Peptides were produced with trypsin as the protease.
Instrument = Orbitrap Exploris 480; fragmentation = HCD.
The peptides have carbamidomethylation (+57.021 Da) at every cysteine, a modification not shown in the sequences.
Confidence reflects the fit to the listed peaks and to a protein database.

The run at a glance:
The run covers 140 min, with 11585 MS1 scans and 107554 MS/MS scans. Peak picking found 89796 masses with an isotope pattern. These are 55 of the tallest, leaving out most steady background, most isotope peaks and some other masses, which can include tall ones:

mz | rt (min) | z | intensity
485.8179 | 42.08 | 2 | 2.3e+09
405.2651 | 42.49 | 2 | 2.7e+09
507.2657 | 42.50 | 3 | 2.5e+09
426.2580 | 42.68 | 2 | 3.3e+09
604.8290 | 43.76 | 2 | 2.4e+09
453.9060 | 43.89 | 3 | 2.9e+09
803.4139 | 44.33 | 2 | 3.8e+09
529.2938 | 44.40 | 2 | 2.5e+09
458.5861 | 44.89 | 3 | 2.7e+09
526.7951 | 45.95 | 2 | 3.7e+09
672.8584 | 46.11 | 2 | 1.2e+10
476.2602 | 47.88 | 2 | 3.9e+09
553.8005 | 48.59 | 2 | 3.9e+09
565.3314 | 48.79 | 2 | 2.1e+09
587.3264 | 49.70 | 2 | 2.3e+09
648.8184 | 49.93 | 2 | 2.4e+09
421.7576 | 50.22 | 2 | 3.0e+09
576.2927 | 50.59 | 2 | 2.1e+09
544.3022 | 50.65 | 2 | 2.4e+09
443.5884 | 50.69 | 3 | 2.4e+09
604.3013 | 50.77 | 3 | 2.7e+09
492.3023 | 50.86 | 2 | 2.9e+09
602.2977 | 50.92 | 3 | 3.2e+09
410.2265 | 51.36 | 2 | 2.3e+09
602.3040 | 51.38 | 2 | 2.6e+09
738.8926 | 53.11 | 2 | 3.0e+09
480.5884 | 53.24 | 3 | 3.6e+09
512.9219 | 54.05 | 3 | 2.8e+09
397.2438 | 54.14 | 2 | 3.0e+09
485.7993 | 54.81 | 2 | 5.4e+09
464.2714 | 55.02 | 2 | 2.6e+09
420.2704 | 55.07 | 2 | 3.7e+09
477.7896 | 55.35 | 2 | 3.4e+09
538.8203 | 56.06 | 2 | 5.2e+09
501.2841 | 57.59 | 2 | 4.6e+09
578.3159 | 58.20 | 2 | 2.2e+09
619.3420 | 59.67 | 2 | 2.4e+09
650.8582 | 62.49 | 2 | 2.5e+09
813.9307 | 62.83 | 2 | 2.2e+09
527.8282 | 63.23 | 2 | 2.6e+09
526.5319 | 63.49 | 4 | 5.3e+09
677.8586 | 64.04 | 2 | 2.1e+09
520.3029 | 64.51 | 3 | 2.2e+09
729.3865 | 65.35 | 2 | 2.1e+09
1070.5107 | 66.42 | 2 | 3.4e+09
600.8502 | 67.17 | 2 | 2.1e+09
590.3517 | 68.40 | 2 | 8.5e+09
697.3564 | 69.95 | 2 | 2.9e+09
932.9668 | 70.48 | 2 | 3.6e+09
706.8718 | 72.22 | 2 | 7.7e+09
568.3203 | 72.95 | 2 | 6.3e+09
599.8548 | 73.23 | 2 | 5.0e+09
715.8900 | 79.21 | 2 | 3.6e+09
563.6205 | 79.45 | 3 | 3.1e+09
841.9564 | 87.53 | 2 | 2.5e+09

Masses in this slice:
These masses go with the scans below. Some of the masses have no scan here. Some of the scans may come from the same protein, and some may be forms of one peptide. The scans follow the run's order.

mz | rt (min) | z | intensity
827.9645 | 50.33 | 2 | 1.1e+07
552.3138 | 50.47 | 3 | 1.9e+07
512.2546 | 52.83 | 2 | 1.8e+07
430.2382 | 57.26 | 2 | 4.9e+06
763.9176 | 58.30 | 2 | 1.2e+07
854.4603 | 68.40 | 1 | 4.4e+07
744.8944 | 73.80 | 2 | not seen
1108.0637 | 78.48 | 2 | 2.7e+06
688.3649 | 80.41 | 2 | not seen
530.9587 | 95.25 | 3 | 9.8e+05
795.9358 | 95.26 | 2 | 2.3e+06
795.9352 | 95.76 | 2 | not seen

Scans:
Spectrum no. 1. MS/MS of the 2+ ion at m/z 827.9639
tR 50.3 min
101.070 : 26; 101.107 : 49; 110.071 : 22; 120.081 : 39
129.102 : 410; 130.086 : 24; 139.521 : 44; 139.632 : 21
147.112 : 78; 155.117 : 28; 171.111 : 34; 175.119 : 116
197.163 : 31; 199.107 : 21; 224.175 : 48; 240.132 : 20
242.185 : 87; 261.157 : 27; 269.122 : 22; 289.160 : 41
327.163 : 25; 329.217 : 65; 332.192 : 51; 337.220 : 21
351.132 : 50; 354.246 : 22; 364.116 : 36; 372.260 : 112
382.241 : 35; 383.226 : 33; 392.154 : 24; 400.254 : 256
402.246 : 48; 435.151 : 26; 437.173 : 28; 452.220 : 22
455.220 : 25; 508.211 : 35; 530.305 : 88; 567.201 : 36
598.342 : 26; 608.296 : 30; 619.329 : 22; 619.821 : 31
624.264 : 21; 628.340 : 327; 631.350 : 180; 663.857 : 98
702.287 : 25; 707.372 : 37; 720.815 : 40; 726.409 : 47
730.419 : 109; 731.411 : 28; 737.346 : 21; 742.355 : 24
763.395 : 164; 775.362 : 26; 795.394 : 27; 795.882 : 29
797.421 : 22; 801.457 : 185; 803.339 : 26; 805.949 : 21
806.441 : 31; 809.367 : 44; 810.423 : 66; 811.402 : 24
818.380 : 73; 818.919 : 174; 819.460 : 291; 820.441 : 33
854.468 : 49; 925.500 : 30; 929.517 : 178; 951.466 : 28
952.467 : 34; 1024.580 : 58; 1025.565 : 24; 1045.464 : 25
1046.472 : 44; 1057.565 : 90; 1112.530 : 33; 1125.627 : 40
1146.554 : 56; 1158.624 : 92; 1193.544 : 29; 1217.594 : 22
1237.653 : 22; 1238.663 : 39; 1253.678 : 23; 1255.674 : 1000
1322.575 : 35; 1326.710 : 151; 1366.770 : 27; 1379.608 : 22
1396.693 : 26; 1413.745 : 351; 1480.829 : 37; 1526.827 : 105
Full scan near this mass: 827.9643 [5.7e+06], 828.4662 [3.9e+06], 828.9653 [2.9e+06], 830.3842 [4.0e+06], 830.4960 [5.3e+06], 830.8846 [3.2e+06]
Annotated peaks:
1255.67: y12
1413.75: y14
628.34: y12++
819.46: prec-NH3++
400.25: b4
801.46: y8
631.35: y6
929.52: y9
1326.71: y13
175.12: y1
372.26: a4
730.42: y7
1526.83: y15
663.86: y13++
1158.62: y11
1057.57: y10
530.31: y5
242.19: b2
329.22: b3
1024.58: b10
854.47: b8
101.11: a1
224.18: b2-H2O
402.25: y3
726.41: b7
289.16: y2
1125.63: b11
1238.66: y12-NH3
707.37: y14++
1480.83: b15
382.24: b4-H2O
171.11: int AV
383.23: b4-NH3
619.82: y12-NH3++
925.50: b9
1366.77: b14
101.07: Q immonium
327.16: int PTQ
1253.68: b13
619.33: y12-H2O++
1237.65: y12-H2O
199.11: int PT
Peptide candidates:
1) KLSAPTQQAVTGALNR (prob. 99%)

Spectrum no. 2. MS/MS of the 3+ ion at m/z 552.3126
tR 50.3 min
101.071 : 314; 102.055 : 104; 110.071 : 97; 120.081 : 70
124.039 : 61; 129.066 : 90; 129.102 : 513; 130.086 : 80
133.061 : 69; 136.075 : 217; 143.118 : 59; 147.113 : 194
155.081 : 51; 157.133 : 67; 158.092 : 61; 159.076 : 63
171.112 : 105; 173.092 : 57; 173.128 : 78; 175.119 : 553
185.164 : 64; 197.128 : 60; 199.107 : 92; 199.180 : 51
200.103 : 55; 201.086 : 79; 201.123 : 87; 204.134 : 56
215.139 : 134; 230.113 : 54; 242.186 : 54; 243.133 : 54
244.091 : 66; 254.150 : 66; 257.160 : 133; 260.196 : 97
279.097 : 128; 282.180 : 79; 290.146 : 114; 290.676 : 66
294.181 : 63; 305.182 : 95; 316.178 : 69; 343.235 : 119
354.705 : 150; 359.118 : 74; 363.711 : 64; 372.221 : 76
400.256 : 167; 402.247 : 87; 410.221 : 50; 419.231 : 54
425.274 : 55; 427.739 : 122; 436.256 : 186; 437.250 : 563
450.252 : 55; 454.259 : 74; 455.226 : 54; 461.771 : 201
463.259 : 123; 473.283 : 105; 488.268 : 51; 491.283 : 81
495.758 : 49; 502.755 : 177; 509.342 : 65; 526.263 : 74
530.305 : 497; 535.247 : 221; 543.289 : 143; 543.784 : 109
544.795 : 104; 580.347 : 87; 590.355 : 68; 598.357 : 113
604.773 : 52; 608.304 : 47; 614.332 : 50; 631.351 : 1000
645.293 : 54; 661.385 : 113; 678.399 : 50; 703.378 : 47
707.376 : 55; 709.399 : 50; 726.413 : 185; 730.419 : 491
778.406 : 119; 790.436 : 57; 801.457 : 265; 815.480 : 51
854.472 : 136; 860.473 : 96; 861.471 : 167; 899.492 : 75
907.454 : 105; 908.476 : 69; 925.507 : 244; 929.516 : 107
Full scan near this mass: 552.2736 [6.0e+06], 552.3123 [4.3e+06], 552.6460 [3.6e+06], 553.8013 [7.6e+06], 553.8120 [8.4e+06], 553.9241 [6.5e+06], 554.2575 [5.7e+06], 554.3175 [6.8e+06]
The same neutral mass as scan 1, at another charge and at about the same time. Shared peaks include scan 1's y1, y3, y5, y6, y7, y8, y9 and y14++.
Annotated peaks:
631.35: y6
175.12: y1
530.31: y5
730.42: y7
101.07: Q immonium
801.46: y8
925.51: b9
726.41: b7
400.26: b4
354.71: b7-H2O++
854.47: b8
463.26: b9++
427.74: b8++
598.36: b6
929.52: y9
171.11: int AV
473.28: y4
199.11: int PT
129.07: int GA
201.12: int LS
402.25: y3
580.35: b6-H2O
173.13: int LS-CO
526.26: int PTQQA
908.48: b9-NH3
316.18: y6++
290.68: b6-H2O++
363.71: b7++
159.08: int SA
158.09: y1-NH3
143.12: int AV-CO
200.10: int QA
707.38: y14++
419.23: b8-NH3++
230.11: int TQ
242.19: b2
455.23: int PTQQ
614.33: y6-NH3
Peptide candidates:
1) KLSAPTQQAVTGALNR (prob. 99%)

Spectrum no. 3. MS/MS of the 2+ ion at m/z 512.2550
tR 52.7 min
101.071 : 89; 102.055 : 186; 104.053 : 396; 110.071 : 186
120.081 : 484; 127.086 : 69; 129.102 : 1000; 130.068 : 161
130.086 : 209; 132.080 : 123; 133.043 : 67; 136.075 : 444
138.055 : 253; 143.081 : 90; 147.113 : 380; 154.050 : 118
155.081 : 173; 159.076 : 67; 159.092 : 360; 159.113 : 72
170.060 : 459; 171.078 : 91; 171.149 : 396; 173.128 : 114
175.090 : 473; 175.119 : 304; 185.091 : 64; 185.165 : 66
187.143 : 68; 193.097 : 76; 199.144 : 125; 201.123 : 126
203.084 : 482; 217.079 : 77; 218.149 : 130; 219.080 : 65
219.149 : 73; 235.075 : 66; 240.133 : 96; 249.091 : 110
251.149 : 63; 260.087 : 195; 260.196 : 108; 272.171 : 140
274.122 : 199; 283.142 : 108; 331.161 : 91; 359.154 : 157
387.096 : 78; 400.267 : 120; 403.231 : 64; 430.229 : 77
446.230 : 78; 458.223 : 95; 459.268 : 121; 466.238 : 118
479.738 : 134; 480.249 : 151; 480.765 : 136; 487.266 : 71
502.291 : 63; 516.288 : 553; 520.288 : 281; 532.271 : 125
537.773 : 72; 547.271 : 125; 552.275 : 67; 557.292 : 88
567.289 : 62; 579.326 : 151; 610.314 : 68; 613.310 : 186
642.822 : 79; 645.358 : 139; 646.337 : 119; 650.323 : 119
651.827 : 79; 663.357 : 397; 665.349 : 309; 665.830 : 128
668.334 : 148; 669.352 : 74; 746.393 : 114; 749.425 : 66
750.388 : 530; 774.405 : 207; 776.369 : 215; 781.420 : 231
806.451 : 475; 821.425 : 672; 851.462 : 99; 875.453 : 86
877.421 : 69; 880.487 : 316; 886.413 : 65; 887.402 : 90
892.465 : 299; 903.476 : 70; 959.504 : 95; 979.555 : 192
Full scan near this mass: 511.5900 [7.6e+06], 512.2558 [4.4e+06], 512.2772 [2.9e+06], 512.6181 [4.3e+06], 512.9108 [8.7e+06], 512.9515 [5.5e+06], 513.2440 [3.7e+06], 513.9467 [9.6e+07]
Annotated peaks:
821.43: y9
516.29: y6
750.39: y8
120.08: F immonium
203.08: b2
175.09: a2
663.36: y7
104.05: M immonium
175.12: y1
892.47: y10
274.12: b3
459.27: y5
Peptide candidates:
1) MAASFGGGIGR (prob. 99%)

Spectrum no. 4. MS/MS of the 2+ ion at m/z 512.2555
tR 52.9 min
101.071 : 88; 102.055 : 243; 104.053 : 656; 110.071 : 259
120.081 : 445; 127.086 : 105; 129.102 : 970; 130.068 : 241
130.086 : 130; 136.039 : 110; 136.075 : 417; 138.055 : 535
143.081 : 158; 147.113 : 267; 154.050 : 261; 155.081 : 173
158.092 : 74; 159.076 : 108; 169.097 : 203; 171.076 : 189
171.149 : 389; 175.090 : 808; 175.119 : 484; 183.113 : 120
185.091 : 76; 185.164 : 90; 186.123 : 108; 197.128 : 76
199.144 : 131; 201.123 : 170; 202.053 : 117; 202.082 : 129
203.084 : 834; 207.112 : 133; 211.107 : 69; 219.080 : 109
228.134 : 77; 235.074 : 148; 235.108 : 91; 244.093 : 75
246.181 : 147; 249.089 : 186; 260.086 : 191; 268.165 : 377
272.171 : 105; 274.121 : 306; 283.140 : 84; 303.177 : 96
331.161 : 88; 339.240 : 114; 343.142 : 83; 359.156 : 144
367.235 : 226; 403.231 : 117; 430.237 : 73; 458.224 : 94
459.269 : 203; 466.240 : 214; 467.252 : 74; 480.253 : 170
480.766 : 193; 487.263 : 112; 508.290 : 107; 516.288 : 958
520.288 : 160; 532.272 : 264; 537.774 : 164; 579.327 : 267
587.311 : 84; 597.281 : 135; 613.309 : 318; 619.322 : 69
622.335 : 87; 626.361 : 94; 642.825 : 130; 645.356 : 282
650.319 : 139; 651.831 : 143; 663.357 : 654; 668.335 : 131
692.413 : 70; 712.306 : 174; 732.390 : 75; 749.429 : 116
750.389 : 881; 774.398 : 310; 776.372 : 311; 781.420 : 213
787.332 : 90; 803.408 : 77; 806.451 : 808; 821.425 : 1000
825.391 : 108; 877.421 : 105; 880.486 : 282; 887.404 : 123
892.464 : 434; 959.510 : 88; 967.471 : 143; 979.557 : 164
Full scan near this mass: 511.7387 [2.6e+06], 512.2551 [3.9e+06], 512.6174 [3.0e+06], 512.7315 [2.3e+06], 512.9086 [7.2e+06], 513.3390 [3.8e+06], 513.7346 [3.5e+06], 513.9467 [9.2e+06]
Same precursor as scan 3 and at about the same time. Recurring here: that scan's b3, y1, y5, y6, y7, y8, y9 and y10.
Annotated peaks:
821.43: y9
516.29: y6
750.39: y8
203.08: b2
175.09: a2
104.05: M immonium
663.36: y7
175.12: y1
120.08: F immonium
892.46: y10
274.12: b3
459.27: y5
343.14: b4-H2O
228.13: int GGI
803.41: y9-H2O
158.09: y1-NH3
Peptide candidates:
1) MAASFGGGIGR (prob. 99%)
Likely co-fragmented peptide: SM[+15.9949]EVDGKEIEIDR (3+), giving b2 235.07, y3 403.23, y4 532.27, y5 645.36, y6 774.40, y8 959.51

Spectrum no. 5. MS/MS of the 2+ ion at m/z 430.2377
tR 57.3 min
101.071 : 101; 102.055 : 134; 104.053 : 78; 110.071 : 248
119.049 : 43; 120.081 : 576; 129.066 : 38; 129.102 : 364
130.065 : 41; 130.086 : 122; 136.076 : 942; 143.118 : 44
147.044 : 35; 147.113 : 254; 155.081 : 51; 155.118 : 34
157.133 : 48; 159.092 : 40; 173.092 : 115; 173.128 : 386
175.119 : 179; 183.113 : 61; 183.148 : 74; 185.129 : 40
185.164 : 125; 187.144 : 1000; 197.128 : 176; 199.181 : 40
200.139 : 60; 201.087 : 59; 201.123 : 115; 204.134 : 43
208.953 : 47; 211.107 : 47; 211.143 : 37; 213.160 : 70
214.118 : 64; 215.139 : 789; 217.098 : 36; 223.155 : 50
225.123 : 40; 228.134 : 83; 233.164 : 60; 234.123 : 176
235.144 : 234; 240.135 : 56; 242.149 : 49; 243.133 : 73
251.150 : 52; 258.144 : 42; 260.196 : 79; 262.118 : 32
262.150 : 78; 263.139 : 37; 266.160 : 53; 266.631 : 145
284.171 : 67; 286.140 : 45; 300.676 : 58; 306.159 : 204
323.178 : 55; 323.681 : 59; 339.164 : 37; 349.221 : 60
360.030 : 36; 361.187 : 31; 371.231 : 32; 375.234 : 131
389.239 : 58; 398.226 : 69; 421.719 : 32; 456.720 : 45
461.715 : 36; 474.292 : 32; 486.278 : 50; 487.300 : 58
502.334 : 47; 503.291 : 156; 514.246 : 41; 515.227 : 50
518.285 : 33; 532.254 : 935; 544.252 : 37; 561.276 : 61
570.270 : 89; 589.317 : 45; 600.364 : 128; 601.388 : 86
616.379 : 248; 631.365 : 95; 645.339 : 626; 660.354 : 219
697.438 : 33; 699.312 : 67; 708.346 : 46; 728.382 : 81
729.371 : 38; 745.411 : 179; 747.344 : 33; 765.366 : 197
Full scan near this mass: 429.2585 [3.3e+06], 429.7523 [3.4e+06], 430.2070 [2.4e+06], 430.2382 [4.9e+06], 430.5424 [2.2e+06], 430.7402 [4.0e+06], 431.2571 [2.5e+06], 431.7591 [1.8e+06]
Annotated peaks:
187.14: a2
532.25: y4
215.14: b2
645.34: y5
306.16: y2
175.12: y1
197.13: b2-H2O
266.63: y4++
102.06: E immonium
104.05: M immonium
515.23: y4-NH3
514.25: y4-H2O
Peptide candidates:
1) TIIPEMR (prob. 90%)

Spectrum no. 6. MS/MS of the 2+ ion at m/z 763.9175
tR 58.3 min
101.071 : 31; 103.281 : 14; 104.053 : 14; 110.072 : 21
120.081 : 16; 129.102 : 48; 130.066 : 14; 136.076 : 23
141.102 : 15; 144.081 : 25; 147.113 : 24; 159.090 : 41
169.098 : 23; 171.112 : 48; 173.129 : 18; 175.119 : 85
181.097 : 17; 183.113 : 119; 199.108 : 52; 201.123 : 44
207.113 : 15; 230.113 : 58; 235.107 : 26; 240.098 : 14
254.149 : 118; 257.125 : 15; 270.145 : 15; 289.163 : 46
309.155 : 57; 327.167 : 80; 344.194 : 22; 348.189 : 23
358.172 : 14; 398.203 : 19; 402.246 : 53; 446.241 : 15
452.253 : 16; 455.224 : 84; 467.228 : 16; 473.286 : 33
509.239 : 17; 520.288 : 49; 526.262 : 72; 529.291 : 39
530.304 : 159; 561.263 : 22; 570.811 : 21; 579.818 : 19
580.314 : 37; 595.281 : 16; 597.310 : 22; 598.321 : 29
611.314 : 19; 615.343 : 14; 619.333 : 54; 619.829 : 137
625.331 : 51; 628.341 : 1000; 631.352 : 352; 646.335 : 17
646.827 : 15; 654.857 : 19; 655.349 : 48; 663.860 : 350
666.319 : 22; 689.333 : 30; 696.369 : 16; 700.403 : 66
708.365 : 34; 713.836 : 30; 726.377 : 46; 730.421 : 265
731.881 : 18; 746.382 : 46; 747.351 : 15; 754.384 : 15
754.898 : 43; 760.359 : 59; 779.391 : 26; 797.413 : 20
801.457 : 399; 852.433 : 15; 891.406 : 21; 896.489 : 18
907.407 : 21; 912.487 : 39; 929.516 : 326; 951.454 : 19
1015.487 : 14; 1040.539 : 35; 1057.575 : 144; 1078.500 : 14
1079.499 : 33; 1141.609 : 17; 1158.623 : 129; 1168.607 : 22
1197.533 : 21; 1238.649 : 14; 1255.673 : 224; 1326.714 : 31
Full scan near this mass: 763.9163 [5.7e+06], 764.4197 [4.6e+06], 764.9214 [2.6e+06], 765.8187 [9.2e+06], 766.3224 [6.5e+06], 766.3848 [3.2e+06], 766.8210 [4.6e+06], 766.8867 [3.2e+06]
Compared with scan 1, this peptide measures about 128.09 Da lighter. Shared peaks include that scan's y8, y9, y10, y11, y12, y12++, y13 and y13++. Moved by the same mass: scan 1's b3 to 201.12 (b2 here), b7 to 598.32 (b6 here), b8 to 726.38 (b7 here), b9 to 797.41 (b8 here), b10 to 896.49 (b9 here).
Annotated peaks:
628.34: y12++
801.46: y8
631.35: y6
663.86: y13++
929.52: y9
730.42: y7
1255.67: y12
530.30: y5
1057.58: y10
619.83: y12-NH3++
1158.62: y11
183.11: b2-H2O
254.15: b3-H2O
175.12: y1
455.22: int PTQQ
327.17: int PTQ
526.26: int PTQQA
230.11: int TQ
309.16: int PTQ-H2O
619.33: y12-H2O++
402.25: y3
199.11: int PT
625.33: int PTQQAV
520.29: y10-H2O++
655.35: y13-NH3++
171.11: int AV
726.38: b7
289.16: y2
201.12: b2
912.49: y9-NH3
529.29: y10++
580.31: b6-H2O
1040.54: y10-NH3
708.37: b7-H2O
473.29: y4
1326.71: y13
101.07: Q immonium
598.32: b6
169.10: int AP
570.81: y11-H2O++
797.41: b8
579.82: y11++
398.20: int APTQ
654.86: y13-H2O++
896.49: b9
173.13: a2
181.10: int PT-H2O
452.25: b5-H2O
270.15: int APT
257.13: int QQ
141.10: int AP-CO
358.17: int TQQ
Peptide candidates:
1) LSAPTQQAVTGALNR (prob. 99%)

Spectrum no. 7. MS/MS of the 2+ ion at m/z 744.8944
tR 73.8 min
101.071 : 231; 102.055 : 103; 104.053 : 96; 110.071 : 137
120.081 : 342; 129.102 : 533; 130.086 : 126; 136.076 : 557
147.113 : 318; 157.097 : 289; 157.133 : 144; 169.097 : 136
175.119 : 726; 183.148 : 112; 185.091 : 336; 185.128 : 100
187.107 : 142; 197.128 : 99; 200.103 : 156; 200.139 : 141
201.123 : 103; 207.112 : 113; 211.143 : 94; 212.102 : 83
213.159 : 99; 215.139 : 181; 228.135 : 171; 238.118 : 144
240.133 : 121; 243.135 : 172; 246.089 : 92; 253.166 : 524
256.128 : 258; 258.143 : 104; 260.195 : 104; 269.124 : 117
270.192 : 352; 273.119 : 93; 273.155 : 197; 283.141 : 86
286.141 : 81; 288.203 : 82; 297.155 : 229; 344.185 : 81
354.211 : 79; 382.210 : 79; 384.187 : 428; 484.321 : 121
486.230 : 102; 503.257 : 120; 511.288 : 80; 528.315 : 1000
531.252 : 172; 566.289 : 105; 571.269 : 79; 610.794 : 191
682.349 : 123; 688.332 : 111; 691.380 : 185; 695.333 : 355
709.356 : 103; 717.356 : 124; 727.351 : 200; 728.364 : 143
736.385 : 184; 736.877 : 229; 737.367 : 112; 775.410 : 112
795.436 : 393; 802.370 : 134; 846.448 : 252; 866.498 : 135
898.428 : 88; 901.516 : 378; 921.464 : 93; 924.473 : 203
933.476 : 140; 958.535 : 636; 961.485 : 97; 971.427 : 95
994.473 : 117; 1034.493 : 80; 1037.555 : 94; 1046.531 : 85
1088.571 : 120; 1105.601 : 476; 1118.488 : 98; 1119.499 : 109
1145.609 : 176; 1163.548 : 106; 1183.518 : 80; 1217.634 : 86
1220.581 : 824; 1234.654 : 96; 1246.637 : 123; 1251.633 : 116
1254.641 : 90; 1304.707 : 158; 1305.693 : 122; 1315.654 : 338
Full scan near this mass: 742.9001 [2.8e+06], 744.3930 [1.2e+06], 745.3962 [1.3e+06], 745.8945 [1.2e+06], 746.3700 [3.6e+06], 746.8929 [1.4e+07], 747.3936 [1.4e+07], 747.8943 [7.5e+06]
Annotated peaks:
528.32: y5
958.54: y9
136.08: Y immonium
129.10: y1-H2O
1105.60: y10
384.19: b4
901.52: y8
120.08: F immonium
185.09: b2
147.11: y1
157.10: a2
256.13: b3
101.07: Q immonium
297.16: int PAQ
691.38: y6
736.39: prec-NH3++
531.25: b5
228.14: a3
1304.71: y12
238.12: b3-H2O
933.48: a9
130.09: y1-NH3
1088.57: y10-NH3
269.12: int PGN
260.20: y2
961.49: b9
511.29: y5-NH3
382.21: int PGNI
Peptide candidates:
1) SPAQFGPLYPGNIK (prob. 99%)

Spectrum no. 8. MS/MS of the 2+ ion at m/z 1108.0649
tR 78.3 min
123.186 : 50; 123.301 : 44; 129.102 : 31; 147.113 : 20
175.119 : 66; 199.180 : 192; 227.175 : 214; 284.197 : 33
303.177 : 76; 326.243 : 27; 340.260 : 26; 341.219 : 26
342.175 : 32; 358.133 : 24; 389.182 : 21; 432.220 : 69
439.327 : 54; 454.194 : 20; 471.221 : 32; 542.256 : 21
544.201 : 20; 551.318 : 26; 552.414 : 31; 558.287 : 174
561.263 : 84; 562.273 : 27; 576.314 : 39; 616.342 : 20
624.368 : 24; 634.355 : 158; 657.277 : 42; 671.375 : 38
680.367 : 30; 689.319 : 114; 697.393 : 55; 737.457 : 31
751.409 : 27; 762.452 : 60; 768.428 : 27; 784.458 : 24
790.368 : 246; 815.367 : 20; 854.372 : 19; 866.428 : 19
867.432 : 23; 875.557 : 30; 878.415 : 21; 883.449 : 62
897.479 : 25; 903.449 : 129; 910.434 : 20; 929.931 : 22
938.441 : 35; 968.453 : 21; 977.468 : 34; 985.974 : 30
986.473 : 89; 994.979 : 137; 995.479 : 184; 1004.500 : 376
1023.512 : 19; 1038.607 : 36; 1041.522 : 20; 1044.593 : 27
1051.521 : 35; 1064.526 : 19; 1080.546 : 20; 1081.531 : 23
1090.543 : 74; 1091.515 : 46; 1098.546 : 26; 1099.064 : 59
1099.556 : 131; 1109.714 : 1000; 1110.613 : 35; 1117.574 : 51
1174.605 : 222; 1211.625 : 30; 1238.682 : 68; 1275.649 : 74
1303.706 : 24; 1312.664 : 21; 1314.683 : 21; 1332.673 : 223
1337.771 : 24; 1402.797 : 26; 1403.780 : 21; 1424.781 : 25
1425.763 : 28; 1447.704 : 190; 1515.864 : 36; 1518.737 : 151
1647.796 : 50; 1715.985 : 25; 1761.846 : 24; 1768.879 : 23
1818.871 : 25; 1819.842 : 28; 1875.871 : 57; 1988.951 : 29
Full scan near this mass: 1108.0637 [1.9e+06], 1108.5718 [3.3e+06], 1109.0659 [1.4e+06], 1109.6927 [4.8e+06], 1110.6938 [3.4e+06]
Annotated peaks:
1004.50: y8
790.37: y6
1332.67: y12
1174.61: y10
227.18: b2
199.18: a2
1447.70: y13
995.48: y19++ isotope
1518.74: y14
994.98: y19++
1099.56: prec-NH3++
903.45: y7
689.32: y5
561.26: y4
303.18: y2
1275.65: y11
432.22: y3
175.12: y1
883.45: b9
1099.06: prec-H2O++
1875.87: y18
697.39: b7
1117.57: y9
1647.80: y15
1051.52: y20++
938.44: y18++
284.20: int ILG
342.18: int LGGN
680.37: b7-NH3
985.97: y19-H2O++
1211.63: b13
1988.95: y19
1425.76: b15
768.43: b8
340.26: b3
1098.55: b12
551.32: b6-NH3
341.22: int ILGG
358.13: int GGNE
929.93: y18-NH3++
1312.66: b14
1041.52: b11
1023.51: b11-H2O
866.43: b9-NH3
Peptide candidates:
1) LILGGNEADGTGITLTQEEQR (prob. 99%)

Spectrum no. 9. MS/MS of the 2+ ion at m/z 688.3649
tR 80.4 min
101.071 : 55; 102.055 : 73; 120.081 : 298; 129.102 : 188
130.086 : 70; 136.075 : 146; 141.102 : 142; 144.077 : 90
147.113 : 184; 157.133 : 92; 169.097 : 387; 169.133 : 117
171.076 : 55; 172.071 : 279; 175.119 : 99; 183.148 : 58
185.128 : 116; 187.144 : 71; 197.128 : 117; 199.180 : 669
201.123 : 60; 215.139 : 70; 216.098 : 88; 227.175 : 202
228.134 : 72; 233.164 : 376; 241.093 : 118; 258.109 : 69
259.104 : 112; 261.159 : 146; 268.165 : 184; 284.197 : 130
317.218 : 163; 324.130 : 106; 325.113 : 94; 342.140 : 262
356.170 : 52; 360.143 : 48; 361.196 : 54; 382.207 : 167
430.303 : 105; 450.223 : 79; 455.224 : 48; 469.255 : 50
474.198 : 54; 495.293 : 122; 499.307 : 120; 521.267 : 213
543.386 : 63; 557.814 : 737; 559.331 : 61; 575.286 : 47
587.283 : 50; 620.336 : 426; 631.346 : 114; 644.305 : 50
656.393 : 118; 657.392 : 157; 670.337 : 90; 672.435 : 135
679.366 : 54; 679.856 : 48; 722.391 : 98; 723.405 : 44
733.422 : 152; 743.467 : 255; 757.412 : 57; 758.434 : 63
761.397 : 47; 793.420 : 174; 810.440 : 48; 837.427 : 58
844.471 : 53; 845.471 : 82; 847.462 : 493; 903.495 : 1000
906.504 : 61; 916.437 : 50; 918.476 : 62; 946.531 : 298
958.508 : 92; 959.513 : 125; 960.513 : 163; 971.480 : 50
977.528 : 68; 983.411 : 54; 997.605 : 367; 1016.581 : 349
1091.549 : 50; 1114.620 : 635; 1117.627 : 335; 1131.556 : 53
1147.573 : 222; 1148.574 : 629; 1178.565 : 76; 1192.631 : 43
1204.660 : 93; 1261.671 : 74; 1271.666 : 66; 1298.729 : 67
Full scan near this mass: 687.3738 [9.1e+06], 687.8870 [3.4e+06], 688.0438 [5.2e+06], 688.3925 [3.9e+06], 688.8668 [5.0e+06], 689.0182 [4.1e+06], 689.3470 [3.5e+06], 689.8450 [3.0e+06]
Annotated peaks:
903.50: y8
1016.58: y9
1117.63: y10
172.07: b2
342.14: b4-H2O
743.47: y7
129.10: y1-H2O
147.11: y1
317.22: y3
672.44: y6
284.20: int LLG
241.09: b3-H2O
631.35: y12++
259.10: b3
430.30: y4
1204.66: y11
144.08: a2
1261.67: y12
102.06: E immonium
130.09: y1-NH3
543.39: y5
474.20: int ICAE
679.37: prec-H2O++
455.22: b5-H2O
679.86: prec-NH3++
Peptide candidates:
1) NGSTICAELLGLK (prob. 99%)
Likely co-fragmented peptide: IFPAVNIVASSTR (2+), giving y1 175.12, b2 261.16, y5 521.27, y6 620.34, y7 733.42, y8 847.46, y9 946.53, y11 1114.62

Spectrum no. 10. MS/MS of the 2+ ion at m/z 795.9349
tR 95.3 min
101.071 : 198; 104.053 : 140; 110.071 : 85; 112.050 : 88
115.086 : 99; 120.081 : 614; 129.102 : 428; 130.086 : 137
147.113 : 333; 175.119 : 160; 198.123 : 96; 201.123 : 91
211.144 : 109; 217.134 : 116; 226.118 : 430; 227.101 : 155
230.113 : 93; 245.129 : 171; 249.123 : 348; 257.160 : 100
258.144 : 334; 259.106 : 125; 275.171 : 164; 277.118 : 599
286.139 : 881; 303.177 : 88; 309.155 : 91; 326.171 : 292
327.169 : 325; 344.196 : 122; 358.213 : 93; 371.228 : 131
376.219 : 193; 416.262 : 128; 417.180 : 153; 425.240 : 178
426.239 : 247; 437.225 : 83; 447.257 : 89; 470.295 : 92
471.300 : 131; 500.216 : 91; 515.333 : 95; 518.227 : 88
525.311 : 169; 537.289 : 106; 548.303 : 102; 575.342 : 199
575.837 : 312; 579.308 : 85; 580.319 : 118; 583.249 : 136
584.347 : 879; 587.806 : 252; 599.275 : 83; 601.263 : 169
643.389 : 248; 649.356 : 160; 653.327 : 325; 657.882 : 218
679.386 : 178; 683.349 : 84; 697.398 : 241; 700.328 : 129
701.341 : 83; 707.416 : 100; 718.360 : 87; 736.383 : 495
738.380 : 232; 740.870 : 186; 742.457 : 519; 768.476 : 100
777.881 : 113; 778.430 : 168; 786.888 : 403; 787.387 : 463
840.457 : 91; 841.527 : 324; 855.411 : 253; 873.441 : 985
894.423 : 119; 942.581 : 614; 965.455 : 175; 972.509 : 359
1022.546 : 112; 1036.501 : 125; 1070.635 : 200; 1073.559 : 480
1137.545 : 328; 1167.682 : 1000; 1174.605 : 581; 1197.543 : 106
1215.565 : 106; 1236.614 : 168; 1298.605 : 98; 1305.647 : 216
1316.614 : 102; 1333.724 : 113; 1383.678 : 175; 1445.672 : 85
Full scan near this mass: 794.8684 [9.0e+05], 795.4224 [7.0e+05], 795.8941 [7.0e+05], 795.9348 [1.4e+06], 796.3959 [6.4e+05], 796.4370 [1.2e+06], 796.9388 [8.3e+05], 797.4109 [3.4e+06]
Annotated peaks:
1167.68: y10
584.35: y10++
120.08: F immonium
942.58: y8
277.12: b2
742.46: y6
249.12: a2
327.17: int PQT
841.53: y7
575.84: y10-NH3++
643.39: y5
657.88: y11++
1070.64: y9
575.34: y10-H2O++
101.07: Q immonium
175.12: y1
416.26: y3
259.11: b2-H2O
515.33: y4
309.16: int PQT-H2O
303.18: y2
Peptide candidates:
1) EFFPQTVVQVIQR (prob. 99%)

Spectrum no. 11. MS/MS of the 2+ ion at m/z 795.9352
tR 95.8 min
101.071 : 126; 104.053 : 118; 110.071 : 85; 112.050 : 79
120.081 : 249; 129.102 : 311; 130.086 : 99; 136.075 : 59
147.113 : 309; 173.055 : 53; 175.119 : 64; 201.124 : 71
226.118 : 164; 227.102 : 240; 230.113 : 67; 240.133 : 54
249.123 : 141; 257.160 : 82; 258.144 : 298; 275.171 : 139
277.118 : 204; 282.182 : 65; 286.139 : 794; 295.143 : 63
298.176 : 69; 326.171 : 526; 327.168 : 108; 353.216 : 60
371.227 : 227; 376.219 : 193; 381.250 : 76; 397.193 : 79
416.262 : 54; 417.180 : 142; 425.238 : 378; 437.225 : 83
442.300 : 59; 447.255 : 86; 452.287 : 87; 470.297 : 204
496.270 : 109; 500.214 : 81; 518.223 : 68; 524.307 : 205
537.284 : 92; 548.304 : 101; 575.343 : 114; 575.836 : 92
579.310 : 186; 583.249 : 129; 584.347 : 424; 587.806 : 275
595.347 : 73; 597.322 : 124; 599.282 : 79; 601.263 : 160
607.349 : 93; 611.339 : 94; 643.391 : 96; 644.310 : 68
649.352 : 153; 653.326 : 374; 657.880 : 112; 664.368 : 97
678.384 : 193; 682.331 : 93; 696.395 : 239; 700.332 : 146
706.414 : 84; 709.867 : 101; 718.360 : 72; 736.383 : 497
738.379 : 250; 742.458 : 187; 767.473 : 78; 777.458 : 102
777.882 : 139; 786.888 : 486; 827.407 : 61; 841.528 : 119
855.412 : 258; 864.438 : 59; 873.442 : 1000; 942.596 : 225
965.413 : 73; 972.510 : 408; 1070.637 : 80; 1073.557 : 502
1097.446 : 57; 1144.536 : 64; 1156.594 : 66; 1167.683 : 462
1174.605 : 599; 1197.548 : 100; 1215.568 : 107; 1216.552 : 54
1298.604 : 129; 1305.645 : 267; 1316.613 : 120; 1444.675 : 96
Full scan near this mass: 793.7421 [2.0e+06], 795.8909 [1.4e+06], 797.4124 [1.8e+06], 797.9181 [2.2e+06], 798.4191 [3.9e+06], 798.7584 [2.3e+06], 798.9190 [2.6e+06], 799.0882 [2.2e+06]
The same precursor as scan 10 and at about the same time. The peaks in common include scan 10's y3, y5, y6, y7, y9, y10, y10++ and y11++.
Annotated peaks:
1167.68: y10
584.35: y10++
120.08: F immonium
277.12: b2
742.46: y6
249.12: a2
101.07: Q immonium
841.53: y7
575.34: y10-H2O++
657.88: y11++
643.39: y5
575.84: y10-NH3++
1070.64: y9
175.12: y1
416.26: y3
Peptide candidates:
1) EFFPQTVVQVIQR (prob. 90%)

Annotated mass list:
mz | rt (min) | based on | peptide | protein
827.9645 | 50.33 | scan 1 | KLSAPTQQAVTGALNR | VWA domain-containing protein (A0A4Q5GWM5)
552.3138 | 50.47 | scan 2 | KLSAPTQQAVTGALNR | VWA domain-containing protein (A0A4Q5GWM5)
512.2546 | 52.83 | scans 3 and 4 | MAASFGGGIGR | Oxidoreductase (A0A139LVL2)
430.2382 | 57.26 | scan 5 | TIIPEMR | VWA domain-containing protein (A0A4Q5GWM5)
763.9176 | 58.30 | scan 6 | LSAPTQQAVTGALNR | VWA domain-containing protein (A0A4Q5GWM5)
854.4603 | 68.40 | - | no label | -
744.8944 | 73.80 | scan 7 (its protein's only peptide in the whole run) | SPAQFGPLYPGNIK | TonB-dependent receptor (A0AAQ0LKB6) (rests on one peptide)
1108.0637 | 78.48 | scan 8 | LILGGNEADGTGITLTQEEQR | VWA domain-containing protein (A0A4Q5GWM5)
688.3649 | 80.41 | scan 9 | NGSTICAELLGLK | Oxidoreductase (A0A139LVL2)
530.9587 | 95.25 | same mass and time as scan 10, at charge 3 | EFFPQTVVQVIQR | VWA domain-containing protein (A0A4Q5GWM5)
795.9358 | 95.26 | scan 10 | EFFPQTVVQVIQR | VWA domain-containing protein (A0A4Q5GWM5)
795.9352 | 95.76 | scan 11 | EFFPQTVVQVIQR | VWA domain-containing protein (A0A4Q5GWM5)

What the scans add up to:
- Scans 1, 2, 5, 6, 8, 10 and 11: 5 peptides of VWA domain-containing protein (EAJ06_23285, A0A4Q5GWM5, Bacteroides intestinalis). These scans cover residues 11-31, 64-76, 136-151 and 182-188 of its 376 residues.
- Scans 3, 4 and 9: 2 peptides of Oxidoreductase (HMPREF2531_00021, A0A139LVL2, Bacteroides intestinalis). These scans cover residues 41-51 and 99-111 of its 153 residues.